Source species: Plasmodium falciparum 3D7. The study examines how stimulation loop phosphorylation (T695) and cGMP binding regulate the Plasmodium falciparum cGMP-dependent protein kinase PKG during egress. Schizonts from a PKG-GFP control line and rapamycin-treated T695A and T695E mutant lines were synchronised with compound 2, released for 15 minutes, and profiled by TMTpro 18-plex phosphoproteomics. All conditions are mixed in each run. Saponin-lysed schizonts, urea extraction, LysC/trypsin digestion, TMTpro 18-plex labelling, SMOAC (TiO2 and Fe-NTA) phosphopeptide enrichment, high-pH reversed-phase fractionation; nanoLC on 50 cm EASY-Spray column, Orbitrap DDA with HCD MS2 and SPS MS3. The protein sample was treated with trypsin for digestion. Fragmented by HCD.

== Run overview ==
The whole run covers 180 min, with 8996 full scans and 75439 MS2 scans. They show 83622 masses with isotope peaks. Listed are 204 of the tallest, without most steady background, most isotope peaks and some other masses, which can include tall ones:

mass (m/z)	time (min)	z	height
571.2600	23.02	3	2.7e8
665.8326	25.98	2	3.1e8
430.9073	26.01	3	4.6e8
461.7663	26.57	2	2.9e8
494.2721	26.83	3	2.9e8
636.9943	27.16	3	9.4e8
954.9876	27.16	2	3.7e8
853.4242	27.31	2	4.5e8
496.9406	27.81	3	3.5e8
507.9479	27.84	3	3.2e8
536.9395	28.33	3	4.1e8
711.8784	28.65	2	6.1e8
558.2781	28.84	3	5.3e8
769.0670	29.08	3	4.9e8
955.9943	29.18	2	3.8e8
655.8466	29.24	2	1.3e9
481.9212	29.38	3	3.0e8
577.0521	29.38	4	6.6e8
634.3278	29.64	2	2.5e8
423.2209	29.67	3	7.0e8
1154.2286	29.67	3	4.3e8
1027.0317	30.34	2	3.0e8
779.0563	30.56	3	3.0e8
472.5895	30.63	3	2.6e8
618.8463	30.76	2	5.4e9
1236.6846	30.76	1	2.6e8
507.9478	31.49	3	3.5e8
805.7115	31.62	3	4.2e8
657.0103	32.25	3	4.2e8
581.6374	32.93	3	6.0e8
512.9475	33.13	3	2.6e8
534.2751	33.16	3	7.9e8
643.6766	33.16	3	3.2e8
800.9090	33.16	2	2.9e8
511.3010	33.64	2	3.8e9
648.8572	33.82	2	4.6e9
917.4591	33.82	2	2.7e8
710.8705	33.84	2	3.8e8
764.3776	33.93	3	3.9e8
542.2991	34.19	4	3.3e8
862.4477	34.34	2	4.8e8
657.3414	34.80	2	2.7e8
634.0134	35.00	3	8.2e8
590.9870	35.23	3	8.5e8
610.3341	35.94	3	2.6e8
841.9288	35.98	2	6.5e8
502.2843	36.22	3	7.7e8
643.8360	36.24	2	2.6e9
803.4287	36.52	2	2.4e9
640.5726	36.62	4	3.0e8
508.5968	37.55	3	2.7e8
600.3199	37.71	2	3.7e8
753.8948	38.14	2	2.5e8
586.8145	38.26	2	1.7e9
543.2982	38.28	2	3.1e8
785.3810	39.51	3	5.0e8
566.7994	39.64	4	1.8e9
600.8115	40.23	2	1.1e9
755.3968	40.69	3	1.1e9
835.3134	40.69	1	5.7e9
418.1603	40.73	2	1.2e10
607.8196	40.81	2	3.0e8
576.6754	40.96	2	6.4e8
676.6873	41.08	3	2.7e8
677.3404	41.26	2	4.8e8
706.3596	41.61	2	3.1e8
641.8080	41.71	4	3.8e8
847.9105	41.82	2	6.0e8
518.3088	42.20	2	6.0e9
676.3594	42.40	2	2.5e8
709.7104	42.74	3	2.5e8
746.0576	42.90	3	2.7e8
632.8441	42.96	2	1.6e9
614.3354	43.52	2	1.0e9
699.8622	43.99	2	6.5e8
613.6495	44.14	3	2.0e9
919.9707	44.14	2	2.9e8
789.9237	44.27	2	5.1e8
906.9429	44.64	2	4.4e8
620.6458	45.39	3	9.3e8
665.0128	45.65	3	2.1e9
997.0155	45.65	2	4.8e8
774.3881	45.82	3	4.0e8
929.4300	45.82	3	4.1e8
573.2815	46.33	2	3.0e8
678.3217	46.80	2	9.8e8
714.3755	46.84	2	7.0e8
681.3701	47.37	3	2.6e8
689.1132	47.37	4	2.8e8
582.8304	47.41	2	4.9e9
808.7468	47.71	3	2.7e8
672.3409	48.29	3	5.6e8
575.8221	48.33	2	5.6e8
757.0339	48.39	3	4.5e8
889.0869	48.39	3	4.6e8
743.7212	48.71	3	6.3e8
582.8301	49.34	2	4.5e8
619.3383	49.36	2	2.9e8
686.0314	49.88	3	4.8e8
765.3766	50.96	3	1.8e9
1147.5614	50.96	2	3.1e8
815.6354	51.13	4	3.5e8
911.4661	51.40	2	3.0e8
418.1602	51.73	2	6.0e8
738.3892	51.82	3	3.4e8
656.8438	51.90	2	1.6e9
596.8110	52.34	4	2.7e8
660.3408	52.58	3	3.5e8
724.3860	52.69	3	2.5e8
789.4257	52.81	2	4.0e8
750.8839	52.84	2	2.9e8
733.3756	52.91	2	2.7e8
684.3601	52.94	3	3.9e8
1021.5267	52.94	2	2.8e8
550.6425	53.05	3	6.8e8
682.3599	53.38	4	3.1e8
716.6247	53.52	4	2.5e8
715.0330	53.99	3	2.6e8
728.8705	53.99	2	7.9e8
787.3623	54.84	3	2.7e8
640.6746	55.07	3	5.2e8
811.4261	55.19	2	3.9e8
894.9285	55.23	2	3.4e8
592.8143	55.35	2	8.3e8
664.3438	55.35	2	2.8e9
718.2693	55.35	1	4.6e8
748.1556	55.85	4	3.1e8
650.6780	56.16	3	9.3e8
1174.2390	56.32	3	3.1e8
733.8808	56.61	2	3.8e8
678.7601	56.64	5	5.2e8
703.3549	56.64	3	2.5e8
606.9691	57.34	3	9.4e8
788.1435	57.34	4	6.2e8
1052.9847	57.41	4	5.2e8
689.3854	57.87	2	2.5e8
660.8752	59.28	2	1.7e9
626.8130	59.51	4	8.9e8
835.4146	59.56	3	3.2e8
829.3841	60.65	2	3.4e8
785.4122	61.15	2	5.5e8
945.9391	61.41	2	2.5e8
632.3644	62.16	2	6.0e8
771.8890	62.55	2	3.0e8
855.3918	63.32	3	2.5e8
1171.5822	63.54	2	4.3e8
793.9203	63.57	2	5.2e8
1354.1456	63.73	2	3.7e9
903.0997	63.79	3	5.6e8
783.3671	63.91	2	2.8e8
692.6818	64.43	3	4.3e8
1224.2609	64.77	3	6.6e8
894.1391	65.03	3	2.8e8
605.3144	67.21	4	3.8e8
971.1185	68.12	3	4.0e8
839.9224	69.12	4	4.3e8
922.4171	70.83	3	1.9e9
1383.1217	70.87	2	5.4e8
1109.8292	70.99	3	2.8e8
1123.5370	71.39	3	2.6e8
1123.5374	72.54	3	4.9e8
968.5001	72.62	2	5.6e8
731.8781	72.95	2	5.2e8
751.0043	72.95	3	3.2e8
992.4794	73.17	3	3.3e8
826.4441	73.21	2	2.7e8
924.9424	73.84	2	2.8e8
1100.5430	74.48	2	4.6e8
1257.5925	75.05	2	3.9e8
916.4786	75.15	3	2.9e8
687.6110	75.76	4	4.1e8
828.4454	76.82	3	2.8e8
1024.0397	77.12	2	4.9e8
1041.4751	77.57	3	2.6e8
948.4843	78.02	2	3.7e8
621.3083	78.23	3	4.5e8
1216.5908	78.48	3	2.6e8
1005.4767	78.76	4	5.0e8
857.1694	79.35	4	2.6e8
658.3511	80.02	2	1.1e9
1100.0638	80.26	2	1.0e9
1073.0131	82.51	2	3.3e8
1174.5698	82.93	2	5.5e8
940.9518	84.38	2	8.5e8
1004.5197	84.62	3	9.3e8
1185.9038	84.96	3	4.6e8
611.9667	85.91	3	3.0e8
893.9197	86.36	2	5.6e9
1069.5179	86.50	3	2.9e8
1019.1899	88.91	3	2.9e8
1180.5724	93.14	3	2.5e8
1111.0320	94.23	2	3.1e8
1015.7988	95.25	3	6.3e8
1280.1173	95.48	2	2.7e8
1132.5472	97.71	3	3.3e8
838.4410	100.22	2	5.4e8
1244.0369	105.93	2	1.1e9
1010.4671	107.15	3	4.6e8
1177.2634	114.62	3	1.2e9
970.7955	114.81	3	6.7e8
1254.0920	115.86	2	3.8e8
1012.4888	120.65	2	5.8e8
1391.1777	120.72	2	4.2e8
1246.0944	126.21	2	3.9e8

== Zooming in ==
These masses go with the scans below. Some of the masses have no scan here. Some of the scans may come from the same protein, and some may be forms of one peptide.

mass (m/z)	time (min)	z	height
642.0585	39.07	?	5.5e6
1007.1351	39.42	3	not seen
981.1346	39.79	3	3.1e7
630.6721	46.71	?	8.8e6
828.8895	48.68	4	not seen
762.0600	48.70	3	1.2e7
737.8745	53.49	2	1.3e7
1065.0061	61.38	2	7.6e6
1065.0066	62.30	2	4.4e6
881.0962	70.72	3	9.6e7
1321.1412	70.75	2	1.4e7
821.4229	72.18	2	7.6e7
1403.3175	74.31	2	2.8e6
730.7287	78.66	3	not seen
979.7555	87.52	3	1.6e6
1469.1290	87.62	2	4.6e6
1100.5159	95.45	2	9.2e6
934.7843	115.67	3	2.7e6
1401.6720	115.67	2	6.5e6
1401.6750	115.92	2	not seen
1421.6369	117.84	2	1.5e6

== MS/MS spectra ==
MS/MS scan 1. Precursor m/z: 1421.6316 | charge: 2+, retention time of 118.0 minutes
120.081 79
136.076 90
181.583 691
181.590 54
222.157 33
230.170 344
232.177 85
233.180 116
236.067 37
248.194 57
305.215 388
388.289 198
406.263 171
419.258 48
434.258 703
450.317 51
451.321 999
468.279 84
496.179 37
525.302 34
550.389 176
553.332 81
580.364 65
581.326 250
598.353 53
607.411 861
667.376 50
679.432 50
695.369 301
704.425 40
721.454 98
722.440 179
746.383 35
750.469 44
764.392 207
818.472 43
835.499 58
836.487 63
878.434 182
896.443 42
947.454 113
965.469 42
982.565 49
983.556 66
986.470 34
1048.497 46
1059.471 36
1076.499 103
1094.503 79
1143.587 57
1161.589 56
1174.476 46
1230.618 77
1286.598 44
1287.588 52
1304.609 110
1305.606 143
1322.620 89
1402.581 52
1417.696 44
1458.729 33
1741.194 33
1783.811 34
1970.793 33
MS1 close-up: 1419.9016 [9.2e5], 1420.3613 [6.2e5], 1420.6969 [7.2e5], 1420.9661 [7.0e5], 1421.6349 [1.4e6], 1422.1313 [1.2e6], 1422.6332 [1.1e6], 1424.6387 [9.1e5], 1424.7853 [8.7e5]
Interpretation: (tmtpro)-EFNSNS(ph)EIDIS(ph)C(cam)FNNGVK(tmtpro)
Chance of being right: 80%
Lower-ranked matches: (tmtpro)-EFNS(ph)NSEIDIS(ph)C(cam)FNNGVK(tmtpro) (confidence 15%)
The fragments leave the site open.
From: Uncharacterized protein (PF3D7_0822900, Q8IB63)
Fragment annotation under the best match:
451.321	y(1)
607.411	y(3)
434.258	b(1)
305.215	whole tag
695.369	b(3)
581.326	b(2)
764.392	b(4)-H2O
878.434	b(5)-H2O
550.389	y(2)
406.263	a(1)
721.454	y(4)
1322.620	b(9)-H3PO4
553.332	a(2)
120.081	F immonium
1094.503	b(7)-H3PO4
835.499	y(5)
1402.581	b(9)-H2O
667.376	a(3)
982.565	y(6)
1174.476	b(7)-H2O
818.472	y(5)-NH3
896.443	b(5)
965.469	b(6)-H3PO4
704.425	y(4)-NH3

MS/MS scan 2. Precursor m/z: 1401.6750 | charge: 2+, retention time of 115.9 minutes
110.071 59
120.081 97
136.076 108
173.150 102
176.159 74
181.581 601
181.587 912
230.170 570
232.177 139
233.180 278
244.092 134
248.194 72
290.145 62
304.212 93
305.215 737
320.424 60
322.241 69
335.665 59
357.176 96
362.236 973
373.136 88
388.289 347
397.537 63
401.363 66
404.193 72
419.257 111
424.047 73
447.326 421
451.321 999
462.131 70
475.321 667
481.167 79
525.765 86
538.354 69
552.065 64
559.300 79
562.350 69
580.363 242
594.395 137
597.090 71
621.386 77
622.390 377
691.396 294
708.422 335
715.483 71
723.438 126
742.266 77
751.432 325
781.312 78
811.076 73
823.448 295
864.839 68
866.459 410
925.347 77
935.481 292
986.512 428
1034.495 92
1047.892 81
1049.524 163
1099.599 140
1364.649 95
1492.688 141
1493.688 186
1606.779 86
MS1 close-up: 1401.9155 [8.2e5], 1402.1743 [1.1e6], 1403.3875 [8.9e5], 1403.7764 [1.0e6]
Interpretation: (tmtpro)-GIFEDS(ph)GGAENEIIYDQEK(tmtpro)
Chance of being right: 99%
From: Uncharacterized protein (PF3D7_0822900, Q8IB63)
Fragment annotation:
451.321	y(1)
362.236	b(1)
305.215	whole tag
475.321	b(2)
986.512	y(5)
447.326	a(2)
866.459	b(5)
622.390	b(3)
708.422	y(3)
751.432	b(4)
823.448	y(4)
691.396	y(3)-NH3
935.481	b(6)-H3PO4
580.363	y(2)
1493.688	b(12)-H3PO4 iso1
1049.524	b(8)-H3PO4
1492.688	b(12)-H3PO4
1099.599	y(6)
594.395	a(3)
244.092	int(EN)
723.438	a(4)
136.076	Y immonium
120.081	F immonium
357.176	int(NEI)
373.136	int(ENE)
562.350	y(2)-H2O

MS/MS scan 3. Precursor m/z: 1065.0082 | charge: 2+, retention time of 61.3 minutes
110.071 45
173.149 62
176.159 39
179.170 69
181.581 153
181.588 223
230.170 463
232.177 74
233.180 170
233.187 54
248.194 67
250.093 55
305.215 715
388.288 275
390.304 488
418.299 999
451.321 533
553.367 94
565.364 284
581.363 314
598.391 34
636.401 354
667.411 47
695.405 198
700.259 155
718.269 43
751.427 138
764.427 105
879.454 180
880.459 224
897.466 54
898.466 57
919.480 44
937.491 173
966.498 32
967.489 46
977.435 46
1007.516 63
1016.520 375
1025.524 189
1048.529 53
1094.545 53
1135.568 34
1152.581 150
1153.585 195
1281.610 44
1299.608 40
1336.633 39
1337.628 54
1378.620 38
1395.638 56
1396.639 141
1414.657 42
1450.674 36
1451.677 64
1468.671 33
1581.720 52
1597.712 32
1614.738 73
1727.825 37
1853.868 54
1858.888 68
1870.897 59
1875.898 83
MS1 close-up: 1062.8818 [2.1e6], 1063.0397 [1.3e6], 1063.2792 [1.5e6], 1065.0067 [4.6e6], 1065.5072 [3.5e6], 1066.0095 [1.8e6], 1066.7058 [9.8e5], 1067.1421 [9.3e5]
Interpretation: (tmtpro)-LYNS(ph)DSQGEDANK(tmtpro)
Chance of being right: 98%
From: Pre-mRNA-splicing helicase BRR2, putative (PF3D7_0422500, Q8IFP1)
Fragment annotation:
418.299	b(1)
305.215	whole tag
451.321	y(1)
390.304	a(1)
636.401	y(3)
581.363	b(2)
565.364	y(2)
695.405	b(3)
1153.585	y(8) iso1
879.454	b(5)-H3PO4
937.491	y(6)
1152.581	y(8)
751.427	y(4)
764.427	b(4)-H3PO4
553.367	a(2)
1395.638	b(10)-H3PO4
1337.628	y(10)-H3PO4 iso1
1048.529	y(7)-NH3
1094.545	b(7)-H3PO4
667.411	a(3)
977.435	b(5)
919.480	y(6)-H2O
1336.633	y(10)-H3PO4
1450.674	y(11)-H3PO4

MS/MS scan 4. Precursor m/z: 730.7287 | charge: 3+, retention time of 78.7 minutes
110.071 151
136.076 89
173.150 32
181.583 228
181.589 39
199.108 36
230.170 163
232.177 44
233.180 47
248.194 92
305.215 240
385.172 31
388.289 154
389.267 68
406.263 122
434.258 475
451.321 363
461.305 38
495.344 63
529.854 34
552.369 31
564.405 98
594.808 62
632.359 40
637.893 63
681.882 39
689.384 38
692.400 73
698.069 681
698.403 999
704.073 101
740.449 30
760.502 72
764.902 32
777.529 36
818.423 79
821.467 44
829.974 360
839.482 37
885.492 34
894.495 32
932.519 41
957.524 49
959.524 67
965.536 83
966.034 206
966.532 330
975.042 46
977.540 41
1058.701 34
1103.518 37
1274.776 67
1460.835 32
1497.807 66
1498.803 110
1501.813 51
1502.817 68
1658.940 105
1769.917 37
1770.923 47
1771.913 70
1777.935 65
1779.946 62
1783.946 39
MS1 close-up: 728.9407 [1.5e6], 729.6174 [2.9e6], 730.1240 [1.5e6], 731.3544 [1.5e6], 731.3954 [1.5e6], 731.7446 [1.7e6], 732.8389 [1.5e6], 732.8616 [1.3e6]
Interpretation: (tmtpro)-EPTGESES(ph)LVGRLK(tmtpro)
Chance of being right: 98%
From: Pre-mRNA-splicing helicase BRR2, putative (PF3D7_0422500, Q8IFP1)
Fragment annotation:
698.403	p-H3PO4+++ iso1
698.069	p-H3PO4+++
434.258	b(1)
451.321	y(1)
829.974	y(13)-H3PO4++
305.215	whole tag
406.263	a(1)
1658.940	y(13)-H3PO4
564.405	y(2)
818.423	b(5)
760.502	y(4)-NH3
389.267	y(4)++
1274.776	y(9)-H3PO4
495.344	y(6)++
637.893	y(9)-H3PO4++
632.359	b(3)
689.384	b(4)
1103.518	b(8)-H3PO4
777.529	y(4)
199.108	int(PT)
529.854	y(7)-H3PO4++
1058.701	y(7)-H3PO4
764.902	b(12)-H3PO4++
1460.835	y(11)-H3PO4
385.172	int(PTGE)

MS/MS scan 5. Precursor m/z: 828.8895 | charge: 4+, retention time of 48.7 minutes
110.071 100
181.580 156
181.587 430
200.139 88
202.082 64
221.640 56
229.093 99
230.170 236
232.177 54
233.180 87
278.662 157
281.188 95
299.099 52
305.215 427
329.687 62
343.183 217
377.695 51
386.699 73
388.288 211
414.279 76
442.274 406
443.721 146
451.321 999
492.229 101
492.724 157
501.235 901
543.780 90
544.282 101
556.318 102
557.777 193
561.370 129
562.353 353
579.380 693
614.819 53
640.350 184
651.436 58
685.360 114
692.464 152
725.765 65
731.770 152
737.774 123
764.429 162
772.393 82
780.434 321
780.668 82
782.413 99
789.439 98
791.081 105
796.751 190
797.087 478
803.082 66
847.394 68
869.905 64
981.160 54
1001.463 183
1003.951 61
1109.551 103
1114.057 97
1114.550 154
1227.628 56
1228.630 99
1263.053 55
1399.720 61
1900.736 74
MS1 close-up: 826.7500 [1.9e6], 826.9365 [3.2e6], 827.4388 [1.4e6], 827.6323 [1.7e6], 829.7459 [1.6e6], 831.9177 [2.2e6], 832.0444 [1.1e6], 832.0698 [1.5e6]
Interpretation: (tmtpro)-HNESNDLINNNS(ph)HDDTTSNNLQK(tmtpro)
Chance of being right: 45%
Lower-ranked matches: (tmtpro)-HNESNDLINNNSHDDTTS(ph)NNLQK(tmtpro) (confidence 25%); (tmtpro)-HNESNDLINNNSHDDT(ph)TSNNLQK(tmtpro) (confidence 15%); (tmtpro)-HNESNDLINNNSHDDTT(ph)SNNLQK(tmtpro) (confidence 15%)
The fragments leave the site open.
From: Pre-mRNA-splicing helicase BRR2, putative (PF3D7_0422500, Q8IFP1)
Fragment annotation under the best match:
451.321	y(1)
501.235	b(6)++
579.380	y(2)
305.215	whole tag
442.274	b(1)
562.353	y(2)-NH3
343.183	b(3)++
557.777	b(7)++
1001.463	b(6)
278.662	b(2)++
492.724	b(6)-NH3++
1114.550	b(7)
692.464	y(3)
443.721	b(5)++
561.370	y(2)-H2O
685.360	b(3)
556.318	b(2)
492.229	b(6)-H2O++
110.071	H immonium
229.093	int(NN)
772.393	b(4)
414.279	a(1)
386.699	b(4)++
202.082	int(SN)
221.640	b(1)++
1227.628	b(8)
377.695	b(4)-H2O++

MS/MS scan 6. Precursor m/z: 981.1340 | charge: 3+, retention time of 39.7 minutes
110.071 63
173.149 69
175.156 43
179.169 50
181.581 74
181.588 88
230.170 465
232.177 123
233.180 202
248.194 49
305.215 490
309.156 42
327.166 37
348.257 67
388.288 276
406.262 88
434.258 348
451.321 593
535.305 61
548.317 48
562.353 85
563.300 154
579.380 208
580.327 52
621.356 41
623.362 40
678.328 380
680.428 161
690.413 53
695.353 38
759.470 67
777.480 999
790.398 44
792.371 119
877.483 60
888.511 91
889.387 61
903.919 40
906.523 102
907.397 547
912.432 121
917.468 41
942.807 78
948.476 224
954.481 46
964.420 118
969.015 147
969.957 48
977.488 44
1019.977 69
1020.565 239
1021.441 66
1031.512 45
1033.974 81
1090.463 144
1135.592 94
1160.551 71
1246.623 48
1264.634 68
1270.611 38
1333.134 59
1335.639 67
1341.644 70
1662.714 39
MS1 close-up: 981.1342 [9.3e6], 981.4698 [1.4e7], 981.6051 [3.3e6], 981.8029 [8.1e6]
Interpretation: (tmtpro)-EEDNDGGS(ph)GK(tmtpro)EDNEPTQK(tmtpro)
Chance of being right: 99%
From: Pre-mRNA-splicing helicase BRR2, putative (PF3D7_0422500, Q8IFP1)
Fragment annotation:
777.480	y(4)
451.321	y(1)
907.397	b(5)
305.215	whole tag
678.328	b(3)
434.258	b(1)
1020.565	y(6)
948.476	p-H3PO4+++
579.380	y(2)
680.428	y(3)
563.300	b(2)
969.015	y(13)-H3PO4++
1090.463	b(8)-H3PO4
912.432	b(12)-H3PO4++
792.371	b(4)
964.420	b(6)
906.523	y(5)
1135.592	y(7)
888.511	y(5)-H2O
406.262	a(1)
562.353	y(2)-NH3
1033.974	b(14)-H3PO4++
1264.634	y(8)
759.470	y(4)-H2O
1021.441	b(7)
535.305	a(2)
889.387	b(5)-H2O
877.483	y(10)++
1246.623	y(8)-H2O
790.398	b(10)-H3PO4++
309.156	int(PTQ-H2O)
327.166	int(PTQ)

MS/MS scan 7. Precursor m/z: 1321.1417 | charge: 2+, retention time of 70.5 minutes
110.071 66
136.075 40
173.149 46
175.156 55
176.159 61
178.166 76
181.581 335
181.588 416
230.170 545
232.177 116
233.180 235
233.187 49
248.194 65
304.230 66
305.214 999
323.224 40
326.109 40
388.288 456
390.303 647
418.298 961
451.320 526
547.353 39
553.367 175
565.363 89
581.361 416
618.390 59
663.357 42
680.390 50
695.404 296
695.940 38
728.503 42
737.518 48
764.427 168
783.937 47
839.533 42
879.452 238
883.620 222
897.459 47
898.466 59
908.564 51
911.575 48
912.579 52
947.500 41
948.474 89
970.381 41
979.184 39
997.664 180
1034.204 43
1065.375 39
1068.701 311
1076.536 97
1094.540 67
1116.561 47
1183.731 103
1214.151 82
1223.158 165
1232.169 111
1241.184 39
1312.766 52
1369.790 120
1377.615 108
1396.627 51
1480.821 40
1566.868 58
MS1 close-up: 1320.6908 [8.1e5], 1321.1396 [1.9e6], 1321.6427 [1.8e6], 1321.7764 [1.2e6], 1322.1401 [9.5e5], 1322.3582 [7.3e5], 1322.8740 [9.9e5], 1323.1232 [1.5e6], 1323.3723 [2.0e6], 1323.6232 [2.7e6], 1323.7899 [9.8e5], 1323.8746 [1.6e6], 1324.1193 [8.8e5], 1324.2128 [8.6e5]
Compared with scan 3, the neutral mass is about 512.27 Da heavier. Recurring here: that scan's b(1), b(2), b(3) and y(1).
Interpretation: (tmtpro)-LYNS(ph)DS(ph)QGEDANK(tmtpro)K(tmtpro)
Chance of being right: 99%
From: Pre-mRNA-splicing helicase BRR2, putative (PF3D7_0422500, Q8IFP1)
Fragment annotation:
305.214	whole tag
418.298	b(1)
390.303	a(1)
451.320	y(1)
581.361	b(2)
1068.701	y(4)
695.404	b(3)
879.452	b(5)-H3PO4
883.620	y(2)
997.664	y(3)
553.367	a(2)
764.427	b(4)-H3PO4
1369.790	y(7)
1183.731	y(5)
618.390	int(ANK(tmtpro))
1566.868	y(9)-H3PO4
1312.766	y(6)
783.937	y(9)-H3PO4++
1480.821	y(8)-NH3
136.075	Y immonium
547.353	int(NK(tmtpro))

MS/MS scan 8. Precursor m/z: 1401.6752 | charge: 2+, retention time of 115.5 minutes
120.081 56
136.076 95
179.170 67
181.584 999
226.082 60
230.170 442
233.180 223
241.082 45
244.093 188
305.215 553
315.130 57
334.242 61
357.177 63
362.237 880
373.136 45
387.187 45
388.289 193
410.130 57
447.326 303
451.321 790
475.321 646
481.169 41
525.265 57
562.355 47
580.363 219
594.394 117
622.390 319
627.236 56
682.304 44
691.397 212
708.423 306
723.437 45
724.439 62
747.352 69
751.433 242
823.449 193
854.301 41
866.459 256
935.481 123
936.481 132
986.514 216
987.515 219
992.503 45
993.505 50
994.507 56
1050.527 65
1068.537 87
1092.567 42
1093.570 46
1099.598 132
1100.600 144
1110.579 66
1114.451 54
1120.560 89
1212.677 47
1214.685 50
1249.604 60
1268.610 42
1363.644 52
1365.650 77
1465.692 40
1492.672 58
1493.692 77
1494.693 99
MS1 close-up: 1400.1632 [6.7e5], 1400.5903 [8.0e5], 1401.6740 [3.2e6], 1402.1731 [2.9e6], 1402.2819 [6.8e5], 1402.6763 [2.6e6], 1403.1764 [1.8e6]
Same precursor as scan 2 and at about the same time. The peaks in common include that scan's b(4), b(5), y(1), y(2), y(3), y(4), y(5) and y(6).
Interpretation: (tmtpro)-GIFEDS(ph)GGAENEIIYDQEK(tmtpro)
Chance of being right: 99%
From: Uncharacterized protein (PF3D7_0822900, Q8IB63)
Fragment annotation:
362.237	b(1)
451.321	y(1)
475.321	b(2)
305.215	whole tag
622.390	b(3)
708.423	y(3)
447.326	a(2)
866.459	b(5)
751.433	b(4)
987.515	y(5) iso1
580.363	y(2)
986.514	y(5)
691.397	y(3)-NH3
823.449	y(4)
244.093	int(EN)
1100.600	y(6) iso1
1099.598	y(6)
936.481	b(6)-H3PO4 iso1
935.481	b(6)-H3PO4
594.394	a(3)
136.076	Y immonium
1120.560	b(9)-H3PO4
357.177	int(NEI)
334.242	a(1)
226.082	int(EN-H2O)
1249.604	b(10)-H3PO4
315.130	int(AEN)
120.081	F immonium
994.507	b(7)-H3PO4 iso2
1363.644	b(11)-H3PO4
993.505	b(7)-H3PO4 iso1
562.355	y(2)-H2O
1212.677	y(7)
992.503	b(7)-H3PO4
373.136	int(ENE)
723.437	a(4)

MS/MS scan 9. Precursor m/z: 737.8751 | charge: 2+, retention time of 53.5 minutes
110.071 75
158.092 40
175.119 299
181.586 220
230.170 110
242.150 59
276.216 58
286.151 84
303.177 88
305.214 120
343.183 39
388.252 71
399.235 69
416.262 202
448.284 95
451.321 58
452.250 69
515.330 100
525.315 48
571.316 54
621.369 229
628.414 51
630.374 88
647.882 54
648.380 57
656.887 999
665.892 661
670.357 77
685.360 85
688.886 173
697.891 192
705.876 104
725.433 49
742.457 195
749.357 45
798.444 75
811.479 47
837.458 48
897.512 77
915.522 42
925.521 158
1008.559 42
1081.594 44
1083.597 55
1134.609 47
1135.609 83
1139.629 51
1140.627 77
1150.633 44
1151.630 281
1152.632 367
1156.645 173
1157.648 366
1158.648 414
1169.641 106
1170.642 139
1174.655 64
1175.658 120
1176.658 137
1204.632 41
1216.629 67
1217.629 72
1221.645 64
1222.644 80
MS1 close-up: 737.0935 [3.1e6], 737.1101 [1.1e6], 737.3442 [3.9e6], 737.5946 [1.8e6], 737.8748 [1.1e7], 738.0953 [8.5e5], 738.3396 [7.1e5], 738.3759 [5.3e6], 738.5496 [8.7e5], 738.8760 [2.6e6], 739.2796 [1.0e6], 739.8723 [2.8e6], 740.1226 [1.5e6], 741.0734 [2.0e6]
Interpretation: (tmtpro)-M(ox)NS(ph)NLVLQR
Chance of being right: 99%
From: Pre-mRNA-splicing helicase BRR2, putative (PF3D7_0422500, Q8IFP1)
Fragment annotation:
175.119	y(1)
416.262	y(3)
742.457	y(6)
688.886	p-H3PO4++
925.521	y(8)-H3PO4
305.214	whole tag
705.876	p-CH4SO++
515.330	y(4)
303.177	y(2)
286.151	y(2)-NH3
399.235	y(3)-NH3
452.250	b(1)
628.414	y(5)
725.433	y(6)-NH3
811.479	y(7)-H3PO4
749.357	b(4)-H3PO4
158.092	y(1)-NH3

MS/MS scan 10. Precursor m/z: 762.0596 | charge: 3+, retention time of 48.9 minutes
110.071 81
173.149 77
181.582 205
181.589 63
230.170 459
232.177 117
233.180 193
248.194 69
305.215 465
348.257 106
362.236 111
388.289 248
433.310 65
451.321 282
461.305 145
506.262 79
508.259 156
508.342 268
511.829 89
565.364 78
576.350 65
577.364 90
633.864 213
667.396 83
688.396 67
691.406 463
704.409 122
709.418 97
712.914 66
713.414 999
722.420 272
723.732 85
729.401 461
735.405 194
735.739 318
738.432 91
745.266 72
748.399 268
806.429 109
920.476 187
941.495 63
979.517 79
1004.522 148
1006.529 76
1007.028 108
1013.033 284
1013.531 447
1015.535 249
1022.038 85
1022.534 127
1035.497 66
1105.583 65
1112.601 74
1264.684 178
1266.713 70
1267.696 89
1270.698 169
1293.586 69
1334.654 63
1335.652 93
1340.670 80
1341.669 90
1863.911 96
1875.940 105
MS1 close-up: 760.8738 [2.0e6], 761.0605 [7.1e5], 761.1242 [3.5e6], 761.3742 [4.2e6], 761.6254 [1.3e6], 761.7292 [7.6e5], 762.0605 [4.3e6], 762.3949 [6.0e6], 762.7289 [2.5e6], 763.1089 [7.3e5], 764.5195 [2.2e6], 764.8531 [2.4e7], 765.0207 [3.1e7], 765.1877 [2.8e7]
Interpretation: (tmtpro)-GVK(tmtpro)EEDNDGGS(ph)GK(tmtpro)
Chance of being right: 99%
From: Pre-mRNA-splicing helicase BRR2, putative (PF3D7_0422500, Q8IFP1)
Fragment annotation:
305.215	whole tag
691.406	y(5)-H3PO4
729.401	p-H3PO4+++
451.321	y(1)
508.342	y(2)
748.399	b(8)++
633.864	b(6)++
920.476	y(7)-H3PO4
461.305	b(2)
362.236	b(1)
806.429	y(6)-H3PO4
577.364	y(3)-H3PO4
511.829	b(4)++
1266.713	b(6)
1293.586	y(10)-H3PO4
1035.497	y(8)-H3PO4
576.350	b(5)++
433.310	a(2)

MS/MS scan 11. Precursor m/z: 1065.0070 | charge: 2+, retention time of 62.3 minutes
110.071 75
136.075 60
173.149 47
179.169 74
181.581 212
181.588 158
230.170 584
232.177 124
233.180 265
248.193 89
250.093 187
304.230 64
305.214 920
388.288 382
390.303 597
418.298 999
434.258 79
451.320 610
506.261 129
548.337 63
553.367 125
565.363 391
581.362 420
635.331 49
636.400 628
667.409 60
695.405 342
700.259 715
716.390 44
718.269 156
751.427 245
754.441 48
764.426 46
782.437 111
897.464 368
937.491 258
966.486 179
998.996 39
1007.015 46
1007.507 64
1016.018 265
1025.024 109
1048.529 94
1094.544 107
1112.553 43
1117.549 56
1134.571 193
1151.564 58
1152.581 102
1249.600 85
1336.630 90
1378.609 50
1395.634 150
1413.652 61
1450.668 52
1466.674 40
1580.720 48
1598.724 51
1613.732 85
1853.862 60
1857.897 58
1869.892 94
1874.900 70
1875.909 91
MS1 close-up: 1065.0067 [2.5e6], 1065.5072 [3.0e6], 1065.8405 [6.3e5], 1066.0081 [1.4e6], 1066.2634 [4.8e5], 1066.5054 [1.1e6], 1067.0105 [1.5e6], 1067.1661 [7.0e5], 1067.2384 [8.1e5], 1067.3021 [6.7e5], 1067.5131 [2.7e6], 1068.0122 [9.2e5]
The same precursor as scan 3. A modification may sit on another residue here, which would move the fragments between the two sites. Shared peaks include scan 3's b(1), b(2), b(3), y(1), y(2), y(3), y(4) and y(6).
Interpretation: (tmtpro)-LYNSDS(ph)QGEDANK(tmtpro)
Chance of being right: 99%
From: Pre-mRNA-splicing helicase BRR2, putative (PF3D7_0422500, Q8IFP1)
Fragment annotation:
418.298	b(1)
305.214	whole tag
636.400	y(3)
451.320	y(1)
390.303	a(1)
581.362	b(2)
565.363	y(2)
897.464	b(5)
695.405	b(3)
1016.018	p-H3PO4++
937.491	y(6)
751.427	y(4)
1134.571	y(8)-H3PO4
966.486	b(6)-H3PO4
1395.634	b(10)-H3PO4
553.367	a(2)
782.437	b(4)
1094.544	b(7)-H3PO4
1048.529	y(7)-NH3
1336.630	y(10)-H3PO4
1249.600	y(9)-H3PO4
1613.732	y(12)-H3PO4
548.337	y(2)-NH3
136.075	Y immonium
667.409	a(3)
1151.564	b(8)-H3PO4
1450.668	y(11)-H3PO4
1580.720	b(12)-H3PO4
754.441	a(4)
764.426	b(4)-H2O
1466.674	b(11)-H3PO4

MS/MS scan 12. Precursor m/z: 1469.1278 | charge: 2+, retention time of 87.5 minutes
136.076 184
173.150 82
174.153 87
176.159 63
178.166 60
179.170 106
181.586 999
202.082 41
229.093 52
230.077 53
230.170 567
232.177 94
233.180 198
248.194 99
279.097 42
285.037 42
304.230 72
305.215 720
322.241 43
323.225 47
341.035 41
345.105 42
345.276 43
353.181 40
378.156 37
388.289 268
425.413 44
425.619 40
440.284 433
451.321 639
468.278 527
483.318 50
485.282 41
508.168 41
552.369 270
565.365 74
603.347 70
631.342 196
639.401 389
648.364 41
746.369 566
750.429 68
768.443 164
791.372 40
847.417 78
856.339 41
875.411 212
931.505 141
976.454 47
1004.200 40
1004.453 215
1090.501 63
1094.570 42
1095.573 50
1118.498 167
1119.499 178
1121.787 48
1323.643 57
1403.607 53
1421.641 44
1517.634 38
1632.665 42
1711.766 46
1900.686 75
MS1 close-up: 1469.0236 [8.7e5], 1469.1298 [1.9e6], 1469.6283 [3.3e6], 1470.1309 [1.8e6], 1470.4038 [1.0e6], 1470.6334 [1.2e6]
Interpretation: (tmtpro)-YYDEENVS(ph)DDDNYYESTK(tmtpro)
Chance of being right: 99%
From: Pre-mRNA-splicing helicase BRR2, putative (PF3D7_0422500, Q8IFP1)
Fragment annotation:
305.215	whole tag
451.321	y(1)
746.369	b(3)
468.278	b(1)
440.284	a(1)
639.401	y(3)
552.369	y(2)
1004.453	b(5)
875.411	b(4)
631.342	b(2)
136.076	Y immonium
1119.499	b(6) iso1
1118.498	b(6)
768.443	y(4)
931.505	y(5)
847.417	a(4)
603.347	a(2)
750.429	y(4)-H2O
1090.501	a(6)
1323.643	y(8)
230.077	int(DN)
1095.573	y(6) iso1
976.454	a(5)
1421.641	y(9)-NH3
1094.570	y(6)
279.097	int(YD)
345.105	int(DDN)
508.168	int(DDNY)
202.082	int(DN-CO)

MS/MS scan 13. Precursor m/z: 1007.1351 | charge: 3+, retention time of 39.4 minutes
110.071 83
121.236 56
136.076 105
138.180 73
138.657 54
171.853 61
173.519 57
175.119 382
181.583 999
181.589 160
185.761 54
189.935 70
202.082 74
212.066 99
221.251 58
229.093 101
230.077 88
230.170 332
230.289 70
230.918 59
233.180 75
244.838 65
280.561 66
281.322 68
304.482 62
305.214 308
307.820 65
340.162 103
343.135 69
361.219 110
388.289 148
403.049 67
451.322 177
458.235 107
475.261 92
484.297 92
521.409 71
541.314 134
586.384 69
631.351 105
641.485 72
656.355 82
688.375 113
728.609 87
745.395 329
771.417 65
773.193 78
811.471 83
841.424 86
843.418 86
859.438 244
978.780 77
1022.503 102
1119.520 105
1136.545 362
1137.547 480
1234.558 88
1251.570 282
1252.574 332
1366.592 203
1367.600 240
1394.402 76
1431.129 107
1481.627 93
Interpretation: (tmtpro)-K(tmtpro)NDDNNNDDDDNYNGGGVNSVR
Chance of being right: 99%
From: Pre-mRNA-splicing helicase BRR2, putative (PF3D7_0422500, Q8IFP1)
Fragment annotation:
1137.547	y(11) iso1
175.119	y(1)
1136.545	y(11)
1252.574	y(12) iso1
745.395	y(8)
305.214	whole tag
1251.570	y(12)
859.438	y(9)
1367.600	y(13) iso1
1366.592	y(13)
541.314	b(4)++
688.375	y(7)
361.219	y(3)
458.235	y(4)-NH3
136.076	Y immonium
631.351	y(6)
1119.520	y(11)-NH3
1022.503	y(10)
229.093	int(NGG)
1481.627	y(14)
475.261	y(4)
841.424	y(9)-H2O
343.135	int(NNN)

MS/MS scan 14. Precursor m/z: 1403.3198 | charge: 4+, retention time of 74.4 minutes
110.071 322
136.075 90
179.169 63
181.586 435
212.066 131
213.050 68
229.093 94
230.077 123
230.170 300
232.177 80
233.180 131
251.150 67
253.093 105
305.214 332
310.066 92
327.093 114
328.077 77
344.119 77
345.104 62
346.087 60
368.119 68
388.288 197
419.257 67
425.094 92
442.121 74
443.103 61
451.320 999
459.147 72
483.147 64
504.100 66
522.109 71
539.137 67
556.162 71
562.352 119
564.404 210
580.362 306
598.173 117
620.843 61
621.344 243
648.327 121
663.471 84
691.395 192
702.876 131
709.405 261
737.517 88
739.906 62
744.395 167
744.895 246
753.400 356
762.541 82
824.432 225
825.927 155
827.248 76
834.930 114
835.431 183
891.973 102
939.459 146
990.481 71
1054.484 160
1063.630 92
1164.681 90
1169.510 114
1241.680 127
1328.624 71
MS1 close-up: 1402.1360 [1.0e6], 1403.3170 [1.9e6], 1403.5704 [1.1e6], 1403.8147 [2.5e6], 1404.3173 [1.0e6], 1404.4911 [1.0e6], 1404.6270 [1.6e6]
Interpretation: (tmtpro)-K(tmtpro)GNMSDYTYIHDDDDNDDNNDDNNDDNNDDDNNDDDDEEK(tmtpro) as its M+1 isotope
Chance of being right: 55%
From: Pre-mRNA-splicing helicase BRR2, putative (PF3D7_0422500, Q8IFP1), if the peptide is right
Fragment annotation:
451.320	y(1)
753.400	b(8)++
305.214	whole tag
110.071	H immonium
580.362	y(2)
709.405	y(3)
744.895	b(8)-H2O++ iso1
621.344	b(6)++
824.432	y(4)
691.395	y(3)-H2O
835.431	b(9)++ iso1
744.395	b(8)-H2O++
1054.484	y(6)
825.927	b(9)-H2O++
939.459	y(5)
702.876	b(7)++
1241.680	b(6)
230.077	int(DN)
562.352	y(2)-H2O
834.930	b(9)++
1169.510	y(7)
253.093	int(HD)
229.093	int(NN)
136.075	Y immonium
737.517	b(1)
344.119	int(DNN)
459.147	int(NDDN)
368.119	int(HDD)
251.150	int(IH)
483.147	int(HDDD)
345.104	int(DDN)
346.087	int(DDD)

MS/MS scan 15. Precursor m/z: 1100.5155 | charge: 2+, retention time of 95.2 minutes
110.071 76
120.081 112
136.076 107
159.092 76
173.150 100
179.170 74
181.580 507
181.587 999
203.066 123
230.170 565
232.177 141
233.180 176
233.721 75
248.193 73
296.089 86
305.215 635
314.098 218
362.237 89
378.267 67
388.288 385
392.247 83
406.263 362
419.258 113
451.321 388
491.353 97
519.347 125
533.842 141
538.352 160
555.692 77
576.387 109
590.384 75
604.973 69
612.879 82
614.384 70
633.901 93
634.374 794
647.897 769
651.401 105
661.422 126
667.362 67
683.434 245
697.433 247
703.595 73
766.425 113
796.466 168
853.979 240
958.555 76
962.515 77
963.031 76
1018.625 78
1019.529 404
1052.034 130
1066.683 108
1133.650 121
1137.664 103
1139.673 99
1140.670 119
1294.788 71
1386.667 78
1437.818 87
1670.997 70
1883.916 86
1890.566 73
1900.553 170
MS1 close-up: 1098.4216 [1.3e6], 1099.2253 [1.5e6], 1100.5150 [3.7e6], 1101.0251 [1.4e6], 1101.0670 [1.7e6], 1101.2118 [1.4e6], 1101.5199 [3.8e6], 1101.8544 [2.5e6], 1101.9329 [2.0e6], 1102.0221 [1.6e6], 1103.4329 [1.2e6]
Interpretation: (tmtpro)-TLDK(tmtpro)LDVM(ox)DDES(ph)D
Chance of being right: 99%
From: Pre-mRNA-splicing factor CWF18, putative (PF3D7_1451500, Q8IKW1)
Fragment annotation:
634.374	b(3)
647.897	b(6)++
305.215	whole tag
406.263	b(1)
697.433	b(7)++
661.422	int(LDK(tmtpro))
519.347	b(2)
203.066	y(2)-H3PO4
1066.683	b(4)
491.353	a(2)
1294.788	b(6)
378.267	a(1)

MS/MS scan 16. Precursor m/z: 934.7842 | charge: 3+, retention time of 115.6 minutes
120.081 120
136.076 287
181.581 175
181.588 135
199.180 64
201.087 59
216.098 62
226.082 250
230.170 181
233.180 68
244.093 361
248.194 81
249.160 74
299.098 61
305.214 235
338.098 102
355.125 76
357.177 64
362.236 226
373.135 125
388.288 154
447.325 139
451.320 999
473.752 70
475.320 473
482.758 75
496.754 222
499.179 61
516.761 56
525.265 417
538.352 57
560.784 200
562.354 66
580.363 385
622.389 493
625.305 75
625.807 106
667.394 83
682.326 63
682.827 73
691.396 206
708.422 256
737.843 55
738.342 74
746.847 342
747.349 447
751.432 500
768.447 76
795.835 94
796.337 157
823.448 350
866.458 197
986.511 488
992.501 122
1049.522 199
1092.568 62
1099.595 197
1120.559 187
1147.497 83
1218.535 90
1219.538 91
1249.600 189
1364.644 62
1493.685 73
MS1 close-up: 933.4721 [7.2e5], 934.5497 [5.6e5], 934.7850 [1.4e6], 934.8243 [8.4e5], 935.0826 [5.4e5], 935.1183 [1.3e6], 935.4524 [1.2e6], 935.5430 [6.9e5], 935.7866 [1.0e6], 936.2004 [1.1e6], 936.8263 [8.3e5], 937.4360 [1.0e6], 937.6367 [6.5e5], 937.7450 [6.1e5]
The same neutral mass as scan 2, at another charge and at about the same time. Recurring here: scan 2's b(4), b(5), y(1), y(2), y(3), y(4), y(5) and y(6).
Interpretation: (tmtpro)-GIFEDS(ph)GGAENEIIYDQEK(tmtpro)
Chance of being right: 99%
From: Uncharacterized protein (PF3D7_0822900, Q8IB63)
Fragment annotation:
451.320	y(1)
751.432	b(4)
622.389	b(3)
986.511	y(5)
475.320	b(2)
580.363	y(2)
244.093	int(EN)
823.448	y(4)
136.076	Y immonium
708.422	y(3)
226.082	int(EN-H2O)
305.214	whole tag
362.236	b(1)
691.396	y(3)-NH3
1049.522	b(8)-H3PO4
1099.595	y(6)
866.458	b(5)
1249.600	b(10)-H3PO4
1120.559	b(9)-H3PO4
447.325	a(2)
373.135	int(ENE)
992.501	b(7)-H3PO4
120.081	F immonium
1219.538	b(9) iso1
1218.535	b(9)
1147.497	b(8)
355.125	int(ENE-H2O)
562.354	y(2)-H2O
357.177	int(NEI)
216.098	int(EN-CO)
201.087	int(AE)

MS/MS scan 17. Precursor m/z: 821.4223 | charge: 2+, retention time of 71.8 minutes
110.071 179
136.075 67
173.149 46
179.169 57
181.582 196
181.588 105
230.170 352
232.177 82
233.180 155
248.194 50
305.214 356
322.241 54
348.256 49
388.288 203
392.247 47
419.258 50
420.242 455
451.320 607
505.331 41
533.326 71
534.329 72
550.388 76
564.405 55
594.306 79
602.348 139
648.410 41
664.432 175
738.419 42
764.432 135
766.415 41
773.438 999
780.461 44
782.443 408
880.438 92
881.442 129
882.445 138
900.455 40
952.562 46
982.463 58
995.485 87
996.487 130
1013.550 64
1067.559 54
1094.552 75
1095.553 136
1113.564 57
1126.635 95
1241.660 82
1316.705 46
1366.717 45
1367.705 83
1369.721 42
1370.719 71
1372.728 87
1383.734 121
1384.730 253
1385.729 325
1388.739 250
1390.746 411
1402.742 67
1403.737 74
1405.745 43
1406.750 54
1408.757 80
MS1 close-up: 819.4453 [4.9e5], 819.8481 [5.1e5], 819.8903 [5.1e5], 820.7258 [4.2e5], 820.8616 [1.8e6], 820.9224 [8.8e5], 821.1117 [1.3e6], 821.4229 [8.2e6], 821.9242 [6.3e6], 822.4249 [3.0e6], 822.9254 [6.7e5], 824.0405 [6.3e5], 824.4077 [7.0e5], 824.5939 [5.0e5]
Interpretation: (tmtpro)-DIS(ph)YDNVK(tmtpro)
Chance of being right: 99%
From: Uncharacterized protein (PF3D7_0822900, Q8IB63)
Fragment annotation:
451.320	y(1)
420.242	b(1)
305.214	whole tag
664.432	y(3)
602.348	b(3)-H3PO4
880.438	b(5)-H3PO4
550.388	y(2)
533.326	b(2)
136.075	Y immonium
392.247	a(1)
505.331	a(2)

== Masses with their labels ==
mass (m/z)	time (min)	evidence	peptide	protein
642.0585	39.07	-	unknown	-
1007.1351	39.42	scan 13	(tmtpro)-K(tmtpro)NDDNNNDDDDNYNGGGVNSVR	Pre-mRNA-splicing helicase BRR2, putative (Q8IFP1)
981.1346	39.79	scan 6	(tmtpro)-EEDNDGGS(ph)GK(tmtpro)EDNEPTQK(tmtpro)	Pre-mRNA-splicing helicase BRR2, putative (Q8IFP1)
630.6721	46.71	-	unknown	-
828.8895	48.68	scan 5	(tmtpro)-HNESNDLINNNS(ph)HDDTTSNNLQK(tmtpro) (site uncertain)	Pre-mRNA-splicing helicase BRR2, putative (Q8IFP1)
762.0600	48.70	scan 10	(tmtpro)-GVK(tmtpro)EEDNDGGS(ph)GK(tmtpro)	Pre-mRNA-splicing helicase BRR2, putative (Q8IFP1)
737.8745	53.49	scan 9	(tmtpro)-M(ox)NS(ph)NLVLQR	Pre-mRNA-splicing helicase BRR2, putative (Q8IFP1)
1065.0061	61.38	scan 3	(tmtpro)-LYNS(ph)DSQGEDANK(tmtpro)	Pre-mRNA-splicing helicase BRR2, putative (Q8IFP1)
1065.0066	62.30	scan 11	(tmtpro)-LYNSDS(ph)QGEDANK(tmtpro)	Pre-mRNA-splicing helicase BRR2, putative (Q8IFP1)
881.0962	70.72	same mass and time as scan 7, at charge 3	(tmtpro)-LYNS(ph)DS(ph)QGEDANK(tmtpro)K(tmtpro)	Pre-mRNA-splicing helicase BRR2, putative (Q8IFP1)
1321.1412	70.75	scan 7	(tmtpro)-LYNS(ph)DS(ph)QGEDANK(tmtpro)K(tmtpro)	Pre-mRNA-splicing helicase BRR2, putative (Q8IFP1)
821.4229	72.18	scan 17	(tmtpro)-DIS(ph)YDNVK(tmtpro)	Uncharacterized protein (Q8IB63)
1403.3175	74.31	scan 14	(tmtpro)-K(tmtpro)GNMSDYTYIHDDDDNDDNNDDNNDDNNDDDNNDDDDEEK(tmtpro) as its M+1 isotope (uncertain)	Pre-mRNA-splicing helicase BRR2, putative (Q8IFP1), if the peptide is right
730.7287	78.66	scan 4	(tmtpro)-EPTGESES(ph)LVGRLK(tmtpro)	Pre-mRNA-splicing helicase BRR2, putative (Q8IFP1)
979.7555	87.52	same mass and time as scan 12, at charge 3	(tmtpro)-YYDEENVS(ph)DDDNYYESTK(tmtpro)	Pre-mRNA-splicing helicase BRR2, putative (Q8IFP1)
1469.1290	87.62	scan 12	(tmtpro)-YYDEENVS(ph)DDDNYYESTK(tmtpro)	Pre-mRNA-splicing helicase BRR2, putative (Q8IFP1)
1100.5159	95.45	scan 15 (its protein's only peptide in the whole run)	(tmtpro)-TLDK(tmtpro)LDVM(ox)DDES(ph)D	Pre-mRNA-splicing factor CWF18, putative (Q8IKW1) (rests on one peptide)
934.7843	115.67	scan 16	(tmtpro)-GIFEDS(ph)GGAENEIIYDQEK(tmtpro)	Uncharacterized protein (Q8IB63)
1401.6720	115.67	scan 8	(tmtpro)-GIFEDS(ph)GGAENEIIYDQEK(tmtpro)	Uncharacterized protein (Q8IB63)
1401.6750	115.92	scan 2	(tmtpro)-GIFEDS(ph)GGAENEIIYDQEK(tmtpro)	Uncharacterized protein (Q8IB63)
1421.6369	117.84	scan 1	(tmtpro)-EFNSNS(ph)EIDIS(ph)C(cam)FNNGVK(tmtpro) (site uncertain)	Uncharacterized protein (Q8IB63)

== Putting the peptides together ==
- Scans 1, 2, 8, 16 and 17: 3 peptides of Uncharacterized protein (PF3D7_0822900, Q8IB63). These scans cover residues 1035-1052, 1059-1077 and 1112-1119 of its 1176 residues.
- Scans 3, 4, 5, 6, 7, 9, 10, 11, 12 and 13: 9 peptides of Pre-mRNA-splicing helicase BRR2, putative (PF3D7_0422500, Q8IFP1). These scans cover residues 15-23, 32-45, 549-580, 593-613, 930-951 and 2184-2206 of its 2874 residues. Scan 14 may belong here too.